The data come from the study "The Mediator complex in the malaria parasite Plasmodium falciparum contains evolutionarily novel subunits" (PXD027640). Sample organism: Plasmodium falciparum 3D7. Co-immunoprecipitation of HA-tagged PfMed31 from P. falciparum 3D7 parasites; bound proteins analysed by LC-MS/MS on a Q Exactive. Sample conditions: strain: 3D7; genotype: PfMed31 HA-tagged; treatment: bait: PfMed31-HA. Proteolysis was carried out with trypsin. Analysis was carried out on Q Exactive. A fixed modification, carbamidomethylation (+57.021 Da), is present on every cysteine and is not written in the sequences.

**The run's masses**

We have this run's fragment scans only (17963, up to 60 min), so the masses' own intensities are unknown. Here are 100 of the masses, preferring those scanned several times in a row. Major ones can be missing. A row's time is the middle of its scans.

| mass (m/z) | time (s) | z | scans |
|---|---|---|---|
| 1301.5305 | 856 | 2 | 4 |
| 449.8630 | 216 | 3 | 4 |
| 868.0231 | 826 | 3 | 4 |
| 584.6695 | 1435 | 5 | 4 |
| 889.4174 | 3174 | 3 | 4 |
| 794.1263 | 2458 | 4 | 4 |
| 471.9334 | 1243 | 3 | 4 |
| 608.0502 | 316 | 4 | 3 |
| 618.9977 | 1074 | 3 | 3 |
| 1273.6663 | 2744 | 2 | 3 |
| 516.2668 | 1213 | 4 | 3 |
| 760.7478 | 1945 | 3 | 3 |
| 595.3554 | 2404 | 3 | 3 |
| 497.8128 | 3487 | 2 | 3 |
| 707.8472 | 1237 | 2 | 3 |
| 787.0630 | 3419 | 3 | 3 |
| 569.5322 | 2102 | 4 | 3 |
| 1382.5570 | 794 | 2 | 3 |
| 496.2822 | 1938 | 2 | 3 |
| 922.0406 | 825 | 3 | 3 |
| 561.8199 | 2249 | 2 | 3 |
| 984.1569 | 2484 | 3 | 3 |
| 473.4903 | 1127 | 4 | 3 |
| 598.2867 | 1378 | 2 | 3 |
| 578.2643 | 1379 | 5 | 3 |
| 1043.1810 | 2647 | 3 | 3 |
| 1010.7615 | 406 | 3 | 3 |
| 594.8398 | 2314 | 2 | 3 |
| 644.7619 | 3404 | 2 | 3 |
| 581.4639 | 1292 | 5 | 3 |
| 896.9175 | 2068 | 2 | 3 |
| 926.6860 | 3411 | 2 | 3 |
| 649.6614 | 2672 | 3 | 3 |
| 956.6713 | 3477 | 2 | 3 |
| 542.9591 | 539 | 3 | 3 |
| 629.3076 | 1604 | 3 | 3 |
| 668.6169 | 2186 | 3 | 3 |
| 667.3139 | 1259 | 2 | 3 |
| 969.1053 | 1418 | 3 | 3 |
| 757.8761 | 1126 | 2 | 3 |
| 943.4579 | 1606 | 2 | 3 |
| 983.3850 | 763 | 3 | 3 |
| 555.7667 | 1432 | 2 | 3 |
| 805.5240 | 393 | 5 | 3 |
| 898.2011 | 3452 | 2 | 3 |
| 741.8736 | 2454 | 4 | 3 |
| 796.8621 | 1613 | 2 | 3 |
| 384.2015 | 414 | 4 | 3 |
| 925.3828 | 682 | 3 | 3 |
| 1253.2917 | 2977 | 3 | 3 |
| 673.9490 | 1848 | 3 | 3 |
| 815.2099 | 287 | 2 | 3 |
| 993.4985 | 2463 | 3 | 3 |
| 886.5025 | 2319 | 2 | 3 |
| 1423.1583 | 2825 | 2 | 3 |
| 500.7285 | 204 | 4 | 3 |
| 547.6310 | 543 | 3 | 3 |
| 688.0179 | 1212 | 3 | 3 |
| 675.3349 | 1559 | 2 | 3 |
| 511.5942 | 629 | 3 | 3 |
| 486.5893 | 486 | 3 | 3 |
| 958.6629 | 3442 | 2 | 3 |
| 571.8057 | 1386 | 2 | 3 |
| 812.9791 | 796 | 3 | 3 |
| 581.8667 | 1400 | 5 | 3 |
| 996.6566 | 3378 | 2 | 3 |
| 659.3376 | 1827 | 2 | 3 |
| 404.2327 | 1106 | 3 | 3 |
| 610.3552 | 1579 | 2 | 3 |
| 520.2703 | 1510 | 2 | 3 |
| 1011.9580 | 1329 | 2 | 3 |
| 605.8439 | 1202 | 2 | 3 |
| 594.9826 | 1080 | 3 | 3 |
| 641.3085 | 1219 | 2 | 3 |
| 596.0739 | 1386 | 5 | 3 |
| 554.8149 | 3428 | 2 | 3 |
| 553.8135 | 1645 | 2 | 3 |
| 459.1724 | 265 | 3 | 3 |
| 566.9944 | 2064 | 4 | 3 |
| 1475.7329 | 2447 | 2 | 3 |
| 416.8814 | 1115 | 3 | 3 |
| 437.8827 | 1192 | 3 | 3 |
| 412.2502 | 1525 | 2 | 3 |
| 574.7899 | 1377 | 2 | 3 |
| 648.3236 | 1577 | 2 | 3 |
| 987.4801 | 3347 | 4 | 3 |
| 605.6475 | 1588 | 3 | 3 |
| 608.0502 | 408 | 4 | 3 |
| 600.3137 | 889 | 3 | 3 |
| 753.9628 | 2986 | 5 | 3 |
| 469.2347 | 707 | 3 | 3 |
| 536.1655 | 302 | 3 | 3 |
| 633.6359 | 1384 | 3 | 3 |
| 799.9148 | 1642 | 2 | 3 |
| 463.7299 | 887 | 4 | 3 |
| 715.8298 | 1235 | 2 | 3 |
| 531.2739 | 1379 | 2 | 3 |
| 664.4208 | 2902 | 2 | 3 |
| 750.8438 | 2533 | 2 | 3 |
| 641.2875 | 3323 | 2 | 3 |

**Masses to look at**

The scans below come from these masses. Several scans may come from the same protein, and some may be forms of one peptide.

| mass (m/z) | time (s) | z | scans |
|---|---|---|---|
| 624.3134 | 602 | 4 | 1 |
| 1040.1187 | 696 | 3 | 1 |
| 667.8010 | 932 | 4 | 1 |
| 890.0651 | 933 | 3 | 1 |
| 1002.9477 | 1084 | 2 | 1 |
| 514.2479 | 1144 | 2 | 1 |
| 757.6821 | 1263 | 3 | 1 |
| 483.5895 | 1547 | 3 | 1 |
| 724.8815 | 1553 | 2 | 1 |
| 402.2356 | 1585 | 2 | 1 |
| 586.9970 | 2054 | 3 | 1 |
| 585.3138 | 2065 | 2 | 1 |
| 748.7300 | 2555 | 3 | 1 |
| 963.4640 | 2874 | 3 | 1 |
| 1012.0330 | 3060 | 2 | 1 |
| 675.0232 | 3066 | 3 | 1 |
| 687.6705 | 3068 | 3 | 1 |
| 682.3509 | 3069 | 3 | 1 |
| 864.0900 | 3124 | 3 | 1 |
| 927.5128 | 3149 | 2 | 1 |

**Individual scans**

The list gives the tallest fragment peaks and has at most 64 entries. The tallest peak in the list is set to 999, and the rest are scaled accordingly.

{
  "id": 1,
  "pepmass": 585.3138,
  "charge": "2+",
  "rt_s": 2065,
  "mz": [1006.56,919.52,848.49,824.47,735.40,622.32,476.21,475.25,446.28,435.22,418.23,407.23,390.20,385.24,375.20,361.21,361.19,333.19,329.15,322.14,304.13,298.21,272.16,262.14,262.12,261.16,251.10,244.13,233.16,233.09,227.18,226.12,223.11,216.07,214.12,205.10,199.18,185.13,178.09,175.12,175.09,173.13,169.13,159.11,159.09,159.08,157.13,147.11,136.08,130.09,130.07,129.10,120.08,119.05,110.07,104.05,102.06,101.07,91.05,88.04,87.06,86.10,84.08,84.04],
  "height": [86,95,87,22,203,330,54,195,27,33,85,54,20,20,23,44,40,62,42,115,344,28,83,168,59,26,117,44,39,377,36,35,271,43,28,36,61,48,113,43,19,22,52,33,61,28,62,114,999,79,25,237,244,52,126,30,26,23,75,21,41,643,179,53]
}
Best candidate: YSALIFGGVDK
Match confidence: very strong
From: Plasmepsin IX (PMIX, Q8ILG2)
Ions assigned: {"147.11": "y1+", "262.14": "y2+", "361.21": "y3+", "418.23": "y4+", "475.25": "y5+", "622.32": "y6+", "735.40": "y7+", "848.49": "y8+", "919.52": "y9+", "1006.56": "y10+", "251.10": "b2+", "322.14": "b3+", "435.22": "b4+", "129.10": "y1-H2O+", "130.09": "y1-NH3+", "244.13": "y2-H2O+", "233.09": "b2-H2O+", "304.13": "b3-H2O+", "223.11": "a2+", "407.23": "a4+", "157.13": "AL-CO internal", "159.08": "SA internal", "185.13": "AL internal", "199.18": "LI-CO internal", "205.10": "FG internal", "214.12": "GGV internal", "227.18": "LI internal", "233.16": "IF-CO internal", "261.16": "IF internal", "262.12": "FGG internal", "272.16": "SAL internal", "298.21": "ALI internal", "329.15": "GGVD internal", "361.19": "FGGV internal", "375.20": "IFGG internal", "385.24": "SALI internal", "84.08": "imm(K-NH3)", "86.10": "imm(L/I)", "88.04": "imm(D)", "120.08": "imm(F)", "136.08": "imm(Y)"}

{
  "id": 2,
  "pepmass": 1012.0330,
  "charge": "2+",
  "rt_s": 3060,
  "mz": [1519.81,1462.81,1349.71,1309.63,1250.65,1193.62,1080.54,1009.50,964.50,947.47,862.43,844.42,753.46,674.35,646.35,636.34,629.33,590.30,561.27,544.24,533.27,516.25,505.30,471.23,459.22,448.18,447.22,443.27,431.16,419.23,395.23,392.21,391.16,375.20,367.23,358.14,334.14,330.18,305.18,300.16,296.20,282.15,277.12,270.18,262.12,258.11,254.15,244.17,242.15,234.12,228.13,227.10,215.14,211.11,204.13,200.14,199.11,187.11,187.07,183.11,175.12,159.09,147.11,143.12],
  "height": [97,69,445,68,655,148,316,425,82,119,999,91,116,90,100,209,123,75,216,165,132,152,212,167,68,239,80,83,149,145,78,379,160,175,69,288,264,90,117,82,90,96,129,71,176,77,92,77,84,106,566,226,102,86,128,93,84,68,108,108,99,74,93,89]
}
Best candidate: INFEGIVGLAFPEMLSTGK
Match confidence: very strong
From: Plasmepsin IX (PMIX, Q8ILG2)
Ions assigned: {"147.11": "y1+", "204.13": "y2+", "305.18": "y3+", "392.21": "y4+", "505.30": "y5+", "636.34": "y6+", "862.43": "y8+", "1009.50": "y9+", "1080.54": "y10+", "1193.62": "y11+", "1250.65": "y12+", "1349.71": "y13+", "1462.81": "y14+", "1519.81": "y15+", "228.13": "b2+", "375.20": "b3+", "561.27": "b5+", "674.35": "b6+", "187.11": "y2-NH3+", "844.42": "y8-H2O+", "211.11": "b2-NH3+", "544.24": "b5-NH3+", "200.14": "a2+", "533.27": "a5+", "646.35": "a6+", "187.07": "EG internal", "199.11": "PE-CO internal", "227.10": "PE internal", "234.12": "NF-CO internal", "242.15": "GLA internal", "262.12": "NF internal", "270.18": "GIV internal", "277.12": "FE internal", "282.15": "EGI-H2O internal", "300.16": "EGI internal", "334.14": "FEG internal", "358.14": "PEM internal", "391.16": "NFE internal", "447.22": "FEGI internal", "448.18": "NFEG internal", "471.23": "PEML internal"}

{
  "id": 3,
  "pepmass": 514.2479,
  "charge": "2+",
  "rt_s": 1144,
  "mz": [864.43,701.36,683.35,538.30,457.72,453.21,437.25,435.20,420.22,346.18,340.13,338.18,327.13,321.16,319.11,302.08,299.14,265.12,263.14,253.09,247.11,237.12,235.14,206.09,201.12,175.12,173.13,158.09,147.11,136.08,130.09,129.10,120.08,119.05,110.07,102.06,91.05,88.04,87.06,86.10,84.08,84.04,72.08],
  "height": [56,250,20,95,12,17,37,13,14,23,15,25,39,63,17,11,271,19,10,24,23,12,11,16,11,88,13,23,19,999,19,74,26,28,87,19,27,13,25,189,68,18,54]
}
Best candidate: YYYTVYR
Match confidence: very strong
From: Plasmepsin IX (PMIX, Q8ILG2)
Ions assigned: {"175.12": "y1+", "338.18": "y2+", "437.25": "y3+", "538.30": "y4+", "701.36": "y5+", "864.43": "y6+", "327.13": "b2+", "158.09": "y1-NH3+", "321.16": "y2-NH3+", "420.22": "y3-NH3+", "683.35": "y5-H2O+", "299.14": "a2+", "173.13": "TV-CO internal", "201.12": "TV internal", "235.14": "VY-CO internal", "237.12": "YT-CO internal", "247.11": "YT-H2O internal", "263.14": "VY internal", "265.12": "YT internal", "72.08": "imm(V)", "136.08": "imm(Y)"}

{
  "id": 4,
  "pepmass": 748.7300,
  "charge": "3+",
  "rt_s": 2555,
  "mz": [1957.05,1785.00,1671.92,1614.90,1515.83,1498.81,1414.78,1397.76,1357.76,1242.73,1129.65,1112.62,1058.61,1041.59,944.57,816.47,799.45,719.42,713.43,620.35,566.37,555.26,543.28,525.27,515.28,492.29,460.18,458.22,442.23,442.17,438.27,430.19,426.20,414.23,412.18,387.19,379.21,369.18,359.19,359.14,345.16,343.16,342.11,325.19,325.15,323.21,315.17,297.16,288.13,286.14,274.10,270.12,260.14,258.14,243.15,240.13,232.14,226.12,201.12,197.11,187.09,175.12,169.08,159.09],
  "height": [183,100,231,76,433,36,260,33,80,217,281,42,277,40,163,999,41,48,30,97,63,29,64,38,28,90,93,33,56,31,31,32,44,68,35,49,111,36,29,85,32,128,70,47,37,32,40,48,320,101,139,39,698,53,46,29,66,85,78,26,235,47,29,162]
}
Best candidate: no confident match

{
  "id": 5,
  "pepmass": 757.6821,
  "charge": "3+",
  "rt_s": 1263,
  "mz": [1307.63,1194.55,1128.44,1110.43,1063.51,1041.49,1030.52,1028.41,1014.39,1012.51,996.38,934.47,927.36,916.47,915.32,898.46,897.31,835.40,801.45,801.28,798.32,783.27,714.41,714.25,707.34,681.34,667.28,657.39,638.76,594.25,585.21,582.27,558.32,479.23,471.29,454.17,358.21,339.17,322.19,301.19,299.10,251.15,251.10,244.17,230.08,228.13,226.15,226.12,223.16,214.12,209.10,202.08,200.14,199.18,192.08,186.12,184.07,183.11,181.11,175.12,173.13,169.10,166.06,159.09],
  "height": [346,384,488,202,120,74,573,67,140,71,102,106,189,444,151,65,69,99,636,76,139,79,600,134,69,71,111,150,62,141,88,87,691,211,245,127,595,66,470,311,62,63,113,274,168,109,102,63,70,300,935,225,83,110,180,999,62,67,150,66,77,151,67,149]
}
Best candidate: NVNSDHMESNINDSGVSLGGPK
Match confidence: very strong
From: E3 ubiquitin-protein ligase, putative (PF3D7_1004300, Q8IJZ4)
Ions assigned: {"244.17": "y2+", "301.19": "y3+", "358.21": "y4+", "471.29": "y5+", "558.32": "y6+", "657.39": "y7+", "714.41": "y8+", "801.45": "y9+", "916.47": "y10+", "1030.52": "y11+", "214.12": "b2+", "667.28": "b6+", "798.32": "b7+", "927.36": "b8+", "1014.39": "b9+", "1128.44": "b10+", "226.15": "y2-H2O+", "898.46": "y10-H2O+", "1012.51": "y11-H2O+", "996.38": "b9-H2O+", "1110.43": "b10-H2O+", "186.12": "a2+", "184.07": "NS-H2O internal", "200.14": "NI-CO internal", "202.08": "NS internal", "228.13": "NI internal", "230.08": "ND internal", "454.17": "NSDH internal"}

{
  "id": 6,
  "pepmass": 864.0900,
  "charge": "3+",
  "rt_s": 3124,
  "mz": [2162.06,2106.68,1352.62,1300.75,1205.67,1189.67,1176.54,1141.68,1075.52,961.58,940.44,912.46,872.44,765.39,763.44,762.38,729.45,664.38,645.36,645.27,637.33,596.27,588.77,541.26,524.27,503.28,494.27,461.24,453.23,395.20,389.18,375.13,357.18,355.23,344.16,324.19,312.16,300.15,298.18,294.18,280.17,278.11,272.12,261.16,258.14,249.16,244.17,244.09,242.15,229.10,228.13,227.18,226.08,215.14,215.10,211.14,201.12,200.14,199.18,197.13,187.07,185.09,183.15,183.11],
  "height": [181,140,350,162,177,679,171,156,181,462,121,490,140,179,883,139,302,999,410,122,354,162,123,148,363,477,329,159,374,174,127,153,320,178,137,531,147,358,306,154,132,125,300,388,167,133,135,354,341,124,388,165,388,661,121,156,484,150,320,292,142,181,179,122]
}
Best candidate: IEENLPSLNEVYNYFQDFLSR
Match confidence: strong
From: DNA helicase (PF3D7_1211700, Q8I5T4)
Ions assigned: {"637.33": "y5+", "765.39": "y6+", "912.46": "y7+", "1075.52": "y8+", "1352.62": "y10+", "215.14": "a2+"}

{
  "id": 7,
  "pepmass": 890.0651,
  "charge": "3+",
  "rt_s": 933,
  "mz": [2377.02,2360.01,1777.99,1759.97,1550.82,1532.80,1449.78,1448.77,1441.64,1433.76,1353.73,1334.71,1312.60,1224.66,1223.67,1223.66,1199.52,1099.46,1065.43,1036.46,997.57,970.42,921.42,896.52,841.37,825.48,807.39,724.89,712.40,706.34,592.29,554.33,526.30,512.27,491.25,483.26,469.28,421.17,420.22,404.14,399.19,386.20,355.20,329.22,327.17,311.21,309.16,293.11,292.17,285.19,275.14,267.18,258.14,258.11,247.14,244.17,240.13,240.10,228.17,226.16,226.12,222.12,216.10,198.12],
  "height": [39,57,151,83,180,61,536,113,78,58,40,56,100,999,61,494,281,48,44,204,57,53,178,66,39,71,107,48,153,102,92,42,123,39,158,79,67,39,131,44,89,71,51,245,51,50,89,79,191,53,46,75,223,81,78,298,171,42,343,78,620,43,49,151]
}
Best candidate: YKQEYEEEKEIYDNTNTSQEK
Match confidence: very strong
From: Plasmepsin IX (PMIX, Q8ILG2)
Ions assigned: {"491.25": "y4+", "592.29": "y5+", "706.34": "y6+", "807.39": "y7+", "921.42": "y8+", "1036.46": "y9+", "1199.52": "y10+", "1312.60": "y11+", "1441.64": "y12+", "2377.02": "y19+", "292.17": "b2+", "420.22": "b3+", "275.14": "b4++", "841.37": "b6+", "970.42": "b7+", "1099.46": "b8+", "258.14": "y2-H2O+", "386.20": "y3-H2O+", "2360.01": "y19-NH3+", "421.17": "QEY internal"}
Likely co-fragmented peptide: VKTPQPETAIVSGPQPK/2 at m/z 889.00, with b2+ 228.17, y2+ 244.17, b3+ 329.22, y4+ 469.28, y5+ 526.30, b5+ 554.33, y7+ 712.40, y8+ 825.48, y9+ 896.52, y10+ 997.57, y12+ 1223.66, y14+ 1448.77

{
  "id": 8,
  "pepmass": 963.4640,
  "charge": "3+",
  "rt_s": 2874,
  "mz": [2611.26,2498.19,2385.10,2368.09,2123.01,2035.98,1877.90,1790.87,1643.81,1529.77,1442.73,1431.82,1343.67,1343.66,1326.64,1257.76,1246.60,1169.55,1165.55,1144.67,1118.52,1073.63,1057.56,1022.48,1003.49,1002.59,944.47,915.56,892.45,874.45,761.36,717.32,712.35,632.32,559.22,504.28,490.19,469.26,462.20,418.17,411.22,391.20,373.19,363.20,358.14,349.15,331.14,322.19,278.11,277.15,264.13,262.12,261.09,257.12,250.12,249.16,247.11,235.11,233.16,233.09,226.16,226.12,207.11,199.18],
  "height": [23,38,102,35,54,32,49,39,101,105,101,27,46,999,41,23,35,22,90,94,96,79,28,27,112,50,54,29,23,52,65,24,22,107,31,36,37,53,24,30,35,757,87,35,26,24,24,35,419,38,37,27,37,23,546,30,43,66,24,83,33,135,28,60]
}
Best candidate: NYLIFDSGTSFNSVPKDEIEYFFR
Match confidence: very strong
From: Plasmepsin IX (PMIX, Q8ILG2)
Ions assigned: {"322.19": "y2+", "469.26": "y3+", "632.32": "y4+", "761.36": "y5+", "874.45": "y6+", "1003.49": "y7+", "1118.52": "y8+", "1246.60": "y9+", "1343.66": "y10+", "1442.73": "y11+", "1529.77": "y12+", "1643.81": "y13+", "1790.87": "y14+", "1877.90": "y15+", "2035.98": "y17+", "2123.01": "y18+", "2385.10": "y20+", "2498.19": "y21+", "2611.26": "y22+", "278.11": "b2+", "391.20": "b3+", "504.28": "b4+", "1326.64": "y10-NH3+", "2368.09": "y20-NH3+", "261.09": "b2-NH3+", "373.19": "b3-H2O+", "250.12": "a2+", "363.20": "a3+", "207.11": "SF-CO internal", "226.16": "PK internal", "235.11": "SF internal", "249.16": "YL-CO internal", "262.12": "FN internal", "277.15": "YL internal", "331.14": "SFN-H2O internal", "349.15": "SFN internal", "712.35": "PKDEIE internal"}

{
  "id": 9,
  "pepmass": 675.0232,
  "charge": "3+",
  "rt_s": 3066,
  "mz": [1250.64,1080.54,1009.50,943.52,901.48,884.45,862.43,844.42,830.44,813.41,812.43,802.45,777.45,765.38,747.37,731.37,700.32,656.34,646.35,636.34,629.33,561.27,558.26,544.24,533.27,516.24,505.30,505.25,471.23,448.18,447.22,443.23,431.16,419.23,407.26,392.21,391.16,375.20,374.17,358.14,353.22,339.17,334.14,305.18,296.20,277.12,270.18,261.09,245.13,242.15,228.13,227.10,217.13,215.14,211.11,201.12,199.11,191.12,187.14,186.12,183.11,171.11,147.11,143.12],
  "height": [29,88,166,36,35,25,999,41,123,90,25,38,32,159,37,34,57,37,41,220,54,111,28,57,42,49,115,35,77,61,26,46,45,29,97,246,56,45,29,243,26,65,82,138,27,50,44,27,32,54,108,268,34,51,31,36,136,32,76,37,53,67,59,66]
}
The same neutral mass as scan 2, in a different charge state and at about the same time. The peaks in common include scan 2's y3+, y4+, y5+, y6+, y8+, y9+, y10+ and y12+.
Best candidate: INFEGIVGLAFPEMLSTGK
Match confidence: very strong
From: Plasmepsin IX (PMIX, Q8ILG2)
Ions assigned: {"147.11": "y1+", "305.18": "y3+", "392.21": "y4+", "505.30": "y5+", "636.34": "y6+", "765.38": "y7+", "862.43": "y8+", "1009.50": "y9+", "505.25": "y9++", "1080.54": "y10+", "1250.64": "y12+", "228.13": "b2+", "375.20": "b3+", "561.27": "b5+", "830.44": "b8+", "943.52": "b9+", "186.12": "y2-H2O+", "747.37": "y7-H2O+", "844.42": "y8-H2O+", "211.11": "b2-NH3+", "544.24": "b5-NH3+", "656.34": "b6-H2O+", "812.43": "b8-H2O+", "813.41": "b8-NH3+", "533.27": "a5+", "802.45": "a8+", "143.12": "GI-CO internal", "171.11": "GI internal", "183.11": "LS-H2O internal", "199.11": "PE-CO internal", "201.12": "LS internal", "217.13": "FP-CO internal", "227.10": "PE internal", "242.15": "GLA internal", "245.13": "FP internal", "261.09": "EM internal", "270.18": "GIV internal", "277.12": "FE internal", "334.14": "FEG internal", "358.14": "PEM internal", "374.17": "FPE internal", "391.16": "NFE internal", "447.22": "FEGI internal", "448.18": "NFEG internal", "471.23": "PEML internal", "558.26": "PEMLS internal"}

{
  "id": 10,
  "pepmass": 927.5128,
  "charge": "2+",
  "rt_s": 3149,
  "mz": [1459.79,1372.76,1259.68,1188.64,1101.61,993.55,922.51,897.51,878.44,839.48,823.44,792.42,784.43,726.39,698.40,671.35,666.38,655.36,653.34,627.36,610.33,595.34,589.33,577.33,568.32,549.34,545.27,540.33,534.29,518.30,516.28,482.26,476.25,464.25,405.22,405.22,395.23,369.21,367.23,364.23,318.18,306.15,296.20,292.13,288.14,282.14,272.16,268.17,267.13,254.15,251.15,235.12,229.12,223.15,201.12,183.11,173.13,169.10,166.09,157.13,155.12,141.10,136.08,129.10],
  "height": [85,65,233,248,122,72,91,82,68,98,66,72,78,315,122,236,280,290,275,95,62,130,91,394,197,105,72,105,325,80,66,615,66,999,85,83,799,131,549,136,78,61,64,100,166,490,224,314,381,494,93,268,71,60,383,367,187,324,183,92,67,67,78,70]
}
Best candidate: (-17.03)-QVALSLASGFLLHPAVTF
Match confidence: very strong
From: Protein DJ-1 (PF3D7_0627500, C6KTB1)
Ions assigned: {"166.09": "y1+", "267.13": "y2+", "534.29": "y5+", "671.35": "y6+", "784.43": "y7+", "897.51": "y8+", "1101.61": "y10+", "1188.64": "y11+", "1259.68": "y12+", "1372.76": "y13+", "1459.79": "y14+", "282.14": "b3+", "395.23": "b4+", "482.26": "b5+", "595.34": "b6+", "666.38": "b7+", "516.28": "y5-H2O+", "653.34": "y6-H2O+", "464.25": "b5-H2O+", "577.33": "b6-H2O+", "792.42": "b9-H2O+", "183.11": "a2+", "254.15": "a3+", "367.23": "a4+", "141.10": "PA-CO internal", "169.10": "PA internal", "173.13": "LS-CO internal", "201.12": "LS internal", "223.15": "LH-CO internal", "235.12": "HP internal", "251.15": "LH internal", "268.17": "PAV internal", "272.16": "ALS internal", "292.13": "SGF internal", "306.15": "HPA internal", "318.18": "GFL internal", "364.23": "LLH internal", "369.21": "PAVT internal", "405.22": "HPAV internal"}

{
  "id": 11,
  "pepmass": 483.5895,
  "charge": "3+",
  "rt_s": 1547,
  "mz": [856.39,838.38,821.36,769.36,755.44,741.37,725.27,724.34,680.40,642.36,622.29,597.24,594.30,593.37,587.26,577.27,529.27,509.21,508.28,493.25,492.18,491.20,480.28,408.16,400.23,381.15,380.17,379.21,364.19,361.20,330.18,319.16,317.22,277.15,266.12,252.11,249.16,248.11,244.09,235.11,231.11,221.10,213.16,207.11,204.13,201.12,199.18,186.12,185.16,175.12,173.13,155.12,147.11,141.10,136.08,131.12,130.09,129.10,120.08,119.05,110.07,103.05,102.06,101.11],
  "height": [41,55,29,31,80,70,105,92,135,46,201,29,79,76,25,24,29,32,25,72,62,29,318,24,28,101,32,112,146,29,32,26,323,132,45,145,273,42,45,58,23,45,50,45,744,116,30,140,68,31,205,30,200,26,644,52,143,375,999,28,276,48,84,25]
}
Best candidate: LQHNEFSIYIGK
Match confidence: very strong
From: Plasmepsin IX (PMIX, Q8ILG2)
Ions assigned: {"147.11": "y1+", "204.13": "y2+", "317.22": "y3+", "480.28": "y4+", "593.37": "y5+", "680.40": "y6+", "379.21": "b3+", "493.25": "b4+", "622.29": "b5+", "769.36": "b6+", "856.39": "b7+", "129.10": "y1-H2O+", "130.09": "y1-NH3+", "186.12": "y2-H2O+", "361.20": "b3-H2O+", "838.38": "b7-H2O+", "594.30": "a5+", "741.37": "a6+", "173.13": "SI-CO internal", "201.12": "SI internal", "207.11": "FS-CO internal", "235.11": "FS internal", "244.09": "NE internal", "249.16": "IY-CO internal", "252.11": "HN internal", "266.12": "QH internal", "277.15": "IY internal", "364.19": "SIY internal", "380.17": "QHN internal", "381.15": "HNE internal", "509.21": "QHNE internal", "101.11": "imm(K)", "102.06": "imm(E)", "110.07": "imm(H)", "120.08": "imm(F)", "136.08": "imm(Y)"}

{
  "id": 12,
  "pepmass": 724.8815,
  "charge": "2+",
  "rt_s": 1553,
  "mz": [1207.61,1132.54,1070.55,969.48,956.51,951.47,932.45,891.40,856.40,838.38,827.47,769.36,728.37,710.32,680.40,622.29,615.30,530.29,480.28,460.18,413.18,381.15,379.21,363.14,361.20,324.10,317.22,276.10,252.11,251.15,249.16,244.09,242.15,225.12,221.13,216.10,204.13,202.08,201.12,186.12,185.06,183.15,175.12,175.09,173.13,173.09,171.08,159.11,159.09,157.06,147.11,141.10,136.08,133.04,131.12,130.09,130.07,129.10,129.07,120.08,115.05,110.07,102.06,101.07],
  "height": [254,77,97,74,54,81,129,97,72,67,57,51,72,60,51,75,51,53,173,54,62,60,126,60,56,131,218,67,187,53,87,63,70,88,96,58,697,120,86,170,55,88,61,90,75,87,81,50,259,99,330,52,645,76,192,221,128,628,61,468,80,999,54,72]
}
Same neutral mass as scan 11, at another charge and at about the same time. The peaks in common include scan 11's b5+, b6+, b7+, y1+, y2+, y3+, y4+ and y6+.
Best candidate: LQHNEFSIYIGK
Match confidence: very strong
From: Plasmepsin IX (PMIX, Q8ILG2)
Ions assigned: {"147.11": "y1+", "204.13": "y2+", "317.22": "y3+", "480.28": "y4+", "680.40": "y6+", "827.47": "y7+", "956.51": "y8+", "1070.55": "y9+", "1207.61": "y10+", "242.15": "b2+", "379.21": "b3+", "622.29": "b5+", "769.36": "b6+", "856.40": "b7+", "969.48": "b8+", "1132.54": "b9+", "129.10": "y1-H2O+", "130.09": "y1-NH3+", "186.12": "y2-H2O+", "225.12": "b2-NH3+", "361.20": "b3-H2O+", "838.38": "b7-H2O+", "951.47": "b8-H2O+", "173.13": "SI-CO internal", "201.12": "SI internal", "216.10": "NE-CO internal", "244.09": "NE internal", "252.11": "HN internal", "363.14": "HNE-H2O internal", "381.15": "HNE internal", "101.07": "imm(Q)", "102.06": "imm(E)", "110.07": "imm(H)", "120.08": "imm(F)", "136.08": "imm(Y)"}

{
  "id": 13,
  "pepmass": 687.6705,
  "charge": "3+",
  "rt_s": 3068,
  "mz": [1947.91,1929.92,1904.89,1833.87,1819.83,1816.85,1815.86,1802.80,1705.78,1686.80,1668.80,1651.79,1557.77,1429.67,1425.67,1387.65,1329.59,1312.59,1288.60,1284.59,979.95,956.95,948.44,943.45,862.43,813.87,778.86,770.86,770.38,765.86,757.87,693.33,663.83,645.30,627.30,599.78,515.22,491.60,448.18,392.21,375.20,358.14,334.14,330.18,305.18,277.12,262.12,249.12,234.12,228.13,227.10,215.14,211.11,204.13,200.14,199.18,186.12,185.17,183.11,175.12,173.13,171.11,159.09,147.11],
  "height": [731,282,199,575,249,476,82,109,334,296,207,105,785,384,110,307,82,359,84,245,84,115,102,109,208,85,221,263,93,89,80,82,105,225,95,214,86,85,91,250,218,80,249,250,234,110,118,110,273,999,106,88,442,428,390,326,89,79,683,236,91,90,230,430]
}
Compared with scan 2, the neutral mass is about 37.94 Da heavier. Recurring here: scan 2's b2+, b3+, y1+, y2+, y3+ and y4+. Shifted by that mass: that scan's y12+ to 1288.60, y13+ to 1387.65, y15+ to 1557.77.
Best candidate: INFEGIVGLAFPEMLSTGK, carrying a calcium ion in place of two protons (+37.947 Da) at an undetermined site
Match confidence: strong
From: Plasmepsin IX (PMIX, Q8ILG2)
Ions assigned: {"147.11": "y1+", "204.13": "y2+", "305.18": "y3+", "392.21": "y4+", "1288.60": "y12+", "1387.65": "y13+", "1557.77": "y15+", "1686.80": "y16+", "1833.87": "y17+", "1947.91": "y18+", "228.13": "b2+", "375.20": "b3+", "1425.67": "b13+", "186.12": "y2-H2O+", "515.22": "y9-H2O++", "770.38": "y15-H2O++", "1668.80": "y16-H2O+", "1815.86": "y17-H2O+", "1816.85": "y17-NH3+", "1929.92": "y18-H2O+", "211.11": "b2-NH3+", "1651.79": "b15-H2O+", "200.14": "a2+", "171.11": "GI internal", "234.12": "NF-CO internal", "249.12": "FE-CO internal", "262.12": "NF internal", "277.12": "FE internal", "334.14": "FEG internal", "448.18": "NFEG internal"}

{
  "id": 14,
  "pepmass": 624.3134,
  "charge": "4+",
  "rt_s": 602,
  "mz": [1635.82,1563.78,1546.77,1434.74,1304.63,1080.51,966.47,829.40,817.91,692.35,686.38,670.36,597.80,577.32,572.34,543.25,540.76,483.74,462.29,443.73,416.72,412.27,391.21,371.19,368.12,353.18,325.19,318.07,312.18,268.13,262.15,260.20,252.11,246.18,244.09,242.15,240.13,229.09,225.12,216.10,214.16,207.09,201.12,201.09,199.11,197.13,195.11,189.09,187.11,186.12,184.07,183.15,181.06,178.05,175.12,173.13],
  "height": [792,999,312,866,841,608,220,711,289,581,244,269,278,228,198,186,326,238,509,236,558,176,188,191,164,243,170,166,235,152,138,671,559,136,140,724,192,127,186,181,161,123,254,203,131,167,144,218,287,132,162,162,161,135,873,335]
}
Best candidate: no confident match

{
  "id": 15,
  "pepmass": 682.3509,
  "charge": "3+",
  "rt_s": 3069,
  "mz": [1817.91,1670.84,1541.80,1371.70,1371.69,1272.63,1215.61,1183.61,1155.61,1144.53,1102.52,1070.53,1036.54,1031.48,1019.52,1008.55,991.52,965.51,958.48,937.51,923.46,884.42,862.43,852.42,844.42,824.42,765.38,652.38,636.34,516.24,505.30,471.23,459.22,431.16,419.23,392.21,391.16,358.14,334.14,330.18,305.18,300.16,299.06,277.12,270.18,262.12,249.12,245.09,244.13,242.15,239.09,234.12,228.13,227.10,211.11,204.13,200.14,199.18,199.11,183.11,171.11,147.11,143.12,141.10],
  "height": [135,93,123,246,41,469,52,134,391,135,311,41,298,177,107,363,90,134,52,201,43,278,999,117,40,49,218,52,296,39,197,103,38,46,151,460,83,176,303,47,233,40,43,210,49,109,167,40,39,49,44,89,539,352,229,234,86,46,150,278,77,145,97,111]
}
Best candidate: no confident match

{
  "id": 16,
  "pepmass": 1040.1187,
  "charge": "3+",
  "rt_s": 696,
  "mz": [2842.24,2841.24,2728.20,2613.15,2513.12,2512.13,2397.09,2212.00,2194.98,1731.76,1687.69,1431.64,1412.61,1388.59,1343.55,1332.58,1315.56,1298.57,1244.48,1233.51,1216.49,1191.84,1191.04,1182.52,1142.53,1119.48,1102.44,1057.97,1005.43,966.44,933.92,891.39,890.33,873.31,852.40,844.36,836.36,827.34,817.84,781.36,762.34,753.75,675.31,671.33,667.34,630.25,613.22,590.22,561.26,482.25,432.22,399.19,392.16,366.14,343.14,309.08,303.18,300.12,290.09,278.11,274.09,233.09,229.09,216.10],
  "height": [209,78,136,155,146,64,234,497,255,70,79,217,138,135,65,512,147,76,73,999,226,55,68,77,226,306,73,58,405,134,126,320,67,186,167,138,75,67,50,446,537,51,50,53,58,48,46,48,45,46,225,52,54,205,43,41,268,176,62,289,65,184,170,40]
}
Best candidate: YNNNTDNAPNRNPSDVVNNNESNEEQR
Match confidence: very strong
From: E3 ubiquitin-protein ligase, putative (PF3D7_1004300, Q8IJZ4)
Ions assigned: {"303.18": "y2+", "432.22": "y3+", "561.26": "y4+", "675.31": "y5+", "762.34": "y6+", "891.39": "y7+", "1005.43": "y8+", "1119.48": "y9+", "1233.51": "y10+", "1332.58": "y11+", "1431.64": "y12+", "1057.97": "y18++", "2212.00": "y19+", "2397.09": "y21+", "2512.13": "y22+", "2613.15": "y23+", "2841.24": "y25+", "278.11": "b2+", "392.16": "b3+", "1388.59": "b12+", "844.36": "b15++", "1102.44": "y9-NH3+", "1216.49": "y10-NH3+", "1315.56": "y11-NH3+", "2194.98": "y19-NH3+", "1298.57": "y23-NH3++", "1412.61": "y25-NH3++", "590.22": "b5-NH3+", "890.33": "b8-NH3+", "216.10": "NT internal", "229.09": "NN internal", "300.12": "PSD internal", "343.14": "NNN internal", "399.19": "PSDV internal", "482.25": "PNRN internal", "2513.12": "y22+ isotope", "2842.24": "y25+ isotope"}

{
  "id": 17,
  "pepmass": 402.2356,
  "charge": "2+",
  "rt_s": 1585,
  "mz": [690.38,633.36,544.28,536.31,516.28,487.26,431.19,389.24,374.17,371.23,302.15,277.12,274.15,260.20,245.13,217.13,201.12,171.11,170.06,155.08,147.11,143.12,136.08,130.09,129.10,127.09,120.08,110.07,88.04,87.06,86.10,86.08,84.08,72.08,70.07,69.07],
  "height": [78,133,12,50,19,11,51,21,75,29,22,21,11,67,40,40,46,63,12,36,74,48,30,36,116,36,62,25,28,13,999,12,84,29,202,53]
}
Best candidate: IGPFEIK
Match confidence: very strong
From: Plasmepsin IX (PMIX, Q8ILG2)
Ions assigned: {"147.11": "y1+", "260.20": "y2+", "389.24": "y3+", "536.31": "y4+", "633.36": "y5+", "690.38": "y6+", "171.11": "b2+", "544.28": "b5+", "129.10": "y1-H2O+", "130.09": "y1-NH3+", "371.23": "y3-H2O+", "143.12": "a2+", "516.28": "a5+", "127.09": "GP-CO internal", "155.08": "GP internal", "217.13": "PF-CO internal", "245.13": "PF internal", "277.12": "FE internal", "302.15": "GPF internal", "374.17": "PFE internal", "431.19": "GPFE internal", "487.26": "PFEI internal", "70.07": "imm(P)", "84.08": "imm(K-NH3)", "86.10": "imm(L/I)", "120.08": "imm(F)"}

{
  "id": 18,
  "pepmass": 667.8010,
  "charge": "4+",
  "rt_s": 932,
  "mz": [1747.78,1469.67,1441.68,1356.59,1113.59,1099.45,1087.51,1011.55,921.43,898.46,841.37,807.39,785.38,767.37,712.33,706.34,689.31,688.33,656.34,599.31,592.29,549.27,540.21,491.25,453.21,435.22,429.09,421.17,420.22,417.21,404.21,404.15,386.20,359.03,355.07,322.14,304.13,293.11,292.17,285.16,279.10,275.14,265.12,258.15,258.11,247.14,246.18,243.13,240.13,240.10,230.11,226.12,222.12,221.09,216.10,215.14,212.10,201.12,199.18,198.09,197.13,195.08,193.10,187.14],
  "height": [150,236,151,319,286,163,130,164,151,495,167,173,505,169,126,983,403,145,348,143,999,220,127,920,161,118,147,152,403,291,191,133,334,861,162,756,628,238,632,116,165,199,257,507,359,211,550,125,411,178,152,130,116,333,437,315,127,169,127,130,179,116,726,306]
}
Same neutral mass as scan 7, in a different charge state and at about the same time. Shared peaks include scan 7's b4++, b6+, b8+, y4+, y5+, y6+, y7+ and y8+.
Best candidate: YKQEYEEEKEIYDNTNTSQEK
Match confidence: very strong
From: Plasmepsin IX (PMIX, Q8ILG2)
Ions assigned: {"404.21": "y3+", "491.25": "y4+", "592.29": "y5+", "706.34": "y6+", "807.39": "y7+", "921.43": "y8+", "785.38": "y13++", "292.17": "b2+", "420.22": "b3+", "549.27": "b4+", "275.14": "b4++", "712.33": "b5+", "841.37": "b6+", "1099.45": "b8+", "1356.59": "b10+", "1469.67": "b11+", "1747.78": "b13+", "258.15": "y2-H2O+", "386.20": "y3-H2O+", "688.33": "y6-H2O+", "689.31": "y6-NH3+", "1441.68": "a11+", "198.09": "NT-H2O internal", "215.14": "EI-CO internal", "216.10": "NT internal", "230.11": "QE-CO internal", "240.10": "QE-H2O internal", "243.13": "EI internal", "258.11": "QE internal", "265.12": "EY-CO internal", "279.10": "YD internal", "293.11": "EY internal", "421.17": "QEY internal"}
Likely co-fragmented peptide: GYTLIEGHTDVK/2 at m/z 666.84, with b2+ 221.09, y2+ 246.18, b3+ 322.14, b4+ 435.22, y6+ 656.34, y8+ 898.46, y9+ 1011.55, b10+ 1087.51

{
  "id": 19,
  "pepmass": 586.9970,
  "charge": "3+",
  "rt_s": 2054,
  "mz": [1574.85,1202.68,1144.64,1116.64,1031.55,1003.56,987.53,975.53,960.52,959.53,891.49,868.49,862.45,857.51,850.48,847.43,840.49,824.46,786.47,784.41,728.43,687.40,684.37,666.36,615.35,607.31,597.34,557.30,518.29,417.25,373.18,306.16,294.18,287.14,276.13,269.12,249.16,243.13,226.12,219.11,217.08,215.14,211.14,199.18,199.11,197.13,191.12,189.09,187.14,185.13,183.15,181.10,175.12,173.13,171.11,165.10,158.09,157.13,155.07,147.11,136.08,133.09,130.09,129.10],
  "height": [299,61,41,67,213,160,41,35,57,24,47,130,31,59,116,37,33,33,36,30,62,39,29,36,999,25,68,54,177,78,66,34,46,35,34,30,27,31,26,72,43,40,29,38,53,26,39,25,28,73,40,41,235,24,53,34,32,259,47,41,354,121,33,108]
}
Best candidate: ALSERPLTYLPTIER
Match confidence: very strong
From: DNA helicase (PF3D7_1211700, Q8I5T4)
Ions assigned: {"175.12": "y1+", "417.25": "y3+", "518.29": "y4+", "615.35": "y5+", "728.43": "y6+", "891.49": "y7+", "1202.68": "y10+", "1574.85": "y13+", "185.13": "b2+", "557.30": "b5+", "868.49": "b8+", "1031.55": "b9+", "1144.64": "b10+", "158.09": "y1-NH3+", "287.14": "y2-NH3+", "597.34": "y5-H2O+", "850.48": "b8-H2O+", "157.13": "a2+", "840.49": "a8+", "1003.56": "a9+", "1116.64": "a10+", "171.11": "PT-CO internal", "181.10": "PT-H2O internal", "183.15": "PL-CO internal", "187.14": "LT-CO internal", "189.09": "SE-CO internal", "197.13": "LT-H2O internal", "199.11": "PT internal", "211.14": "PL internal", "215.14": "LT internal", "217.08": "SE internal", "243.13": "IE internal", "373.18": "SER internal", "136.08": "imm(Y)"}

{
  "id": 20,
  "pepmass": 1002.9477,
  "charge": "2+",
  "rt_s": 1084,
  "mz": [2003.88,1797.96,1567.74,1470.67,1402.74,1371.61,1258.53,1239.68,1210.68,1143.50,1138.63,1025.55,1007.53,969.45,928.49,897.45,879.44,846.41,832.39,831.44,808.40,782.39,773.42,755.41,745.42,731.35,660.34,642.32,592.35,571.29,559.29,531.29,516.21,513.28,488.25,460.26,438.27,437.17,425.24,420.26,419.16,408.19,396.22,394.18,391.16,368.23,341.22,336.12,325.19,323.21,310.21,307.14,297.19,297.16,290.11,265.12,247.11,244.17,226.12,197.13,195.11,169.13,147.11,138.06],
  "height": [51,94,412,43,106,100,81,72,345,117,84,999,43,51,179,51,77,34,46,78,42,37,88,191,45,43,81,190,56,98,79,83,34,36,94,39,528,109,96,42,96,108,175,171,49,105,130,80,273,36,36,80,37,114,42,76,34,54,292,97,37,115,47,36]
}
Best candidate: unassigned

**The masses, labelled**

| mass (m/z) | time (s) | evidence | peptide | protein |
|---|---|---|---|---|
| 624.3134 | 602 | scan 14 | unknown | - |
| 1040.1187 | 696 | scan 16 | YNNNTDNAPNRNPSDVVNNNESNEEQR | E3 ubiquitin-protein ligase, putative (Q8IJZ4) |
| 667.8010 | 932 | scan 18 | YKQEYEEEKEIYDNTNTSQEK | PMIX |
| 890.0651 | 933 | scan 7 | YKQEYEEEKEIYDNTNTSQEK | PMIX |
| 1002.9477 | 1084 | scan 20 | unknown | - |
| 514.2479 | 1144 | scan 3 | YYYTVYR | PMIX |
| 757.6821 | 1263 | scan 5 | NVNSDHMESNINDSGVSLGGPK | E3 ubiquitin-protein ligase, putative (Q8IJZ4) |
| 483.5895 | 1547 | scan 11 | LQHNEFSIYIGK | PMIX |
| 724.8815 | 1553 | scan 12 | LQHNEFSIYIGK | PMIX |
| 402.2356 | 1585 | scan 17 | IGPFEIK | PMIX |
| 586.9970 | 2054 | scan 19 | ALSERPLTYLPTIER | DNA helicase (Q8I5T4) |
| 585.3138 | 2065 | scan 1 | YSALIFGGVDK | PMIX |
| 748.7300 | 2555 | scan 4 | unknown | - |
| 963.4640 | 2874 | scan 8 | NYLIFDSGTSFNSVPKDEIEYFFR | PMIX |
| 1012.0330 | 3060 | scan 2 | INFEGIVGLAFPEMLSTGK | PMIX |
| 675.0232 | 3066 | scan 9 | INFEGIVGLAFPEMLSTGK | PMIX |
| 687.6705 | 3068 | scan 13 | INFEGIVGLAFPEMLSTGK plus a calcium ion in place of two protons (+37.947 Da), site not determined | PMIX |
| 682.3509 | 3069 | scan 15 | unknown | - |
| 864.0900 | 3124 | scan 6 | IEENLPSLNEVYNYFQDFLSR | DNA helicase (Q8I5T4) |
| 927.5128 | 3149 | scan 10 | (-17.03)-QVALSLASGFLLHPAVTF | Protein DJ-1 (C6KTB1) |

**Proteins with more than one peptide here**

- Scans 1, 2, 3, 7, 8, 9, 11, 12, 13, 17 and 18: 7 peptides of Plasmepsin IX (PMIX, Q8ILG2). These scans cover residues 177-197, 307-313, 336-354, 367-378, 382-392, 490-513 and 586-592 of its 627 residues.
- Scans 5 and 16: 2 peptides of E3 ubiquitin-protein ligase, putative (PF3D7_1004300, Q8IJZ4). These scans cover residues 902-923 and 1034-1060 of its 1130 residues.
- Scans 6 and 19: 2 peptides of DNA helicase (PF3D7_1211700, Q8I5T4). These scans cover residues 27-47 and 115-129 of its 758 residues.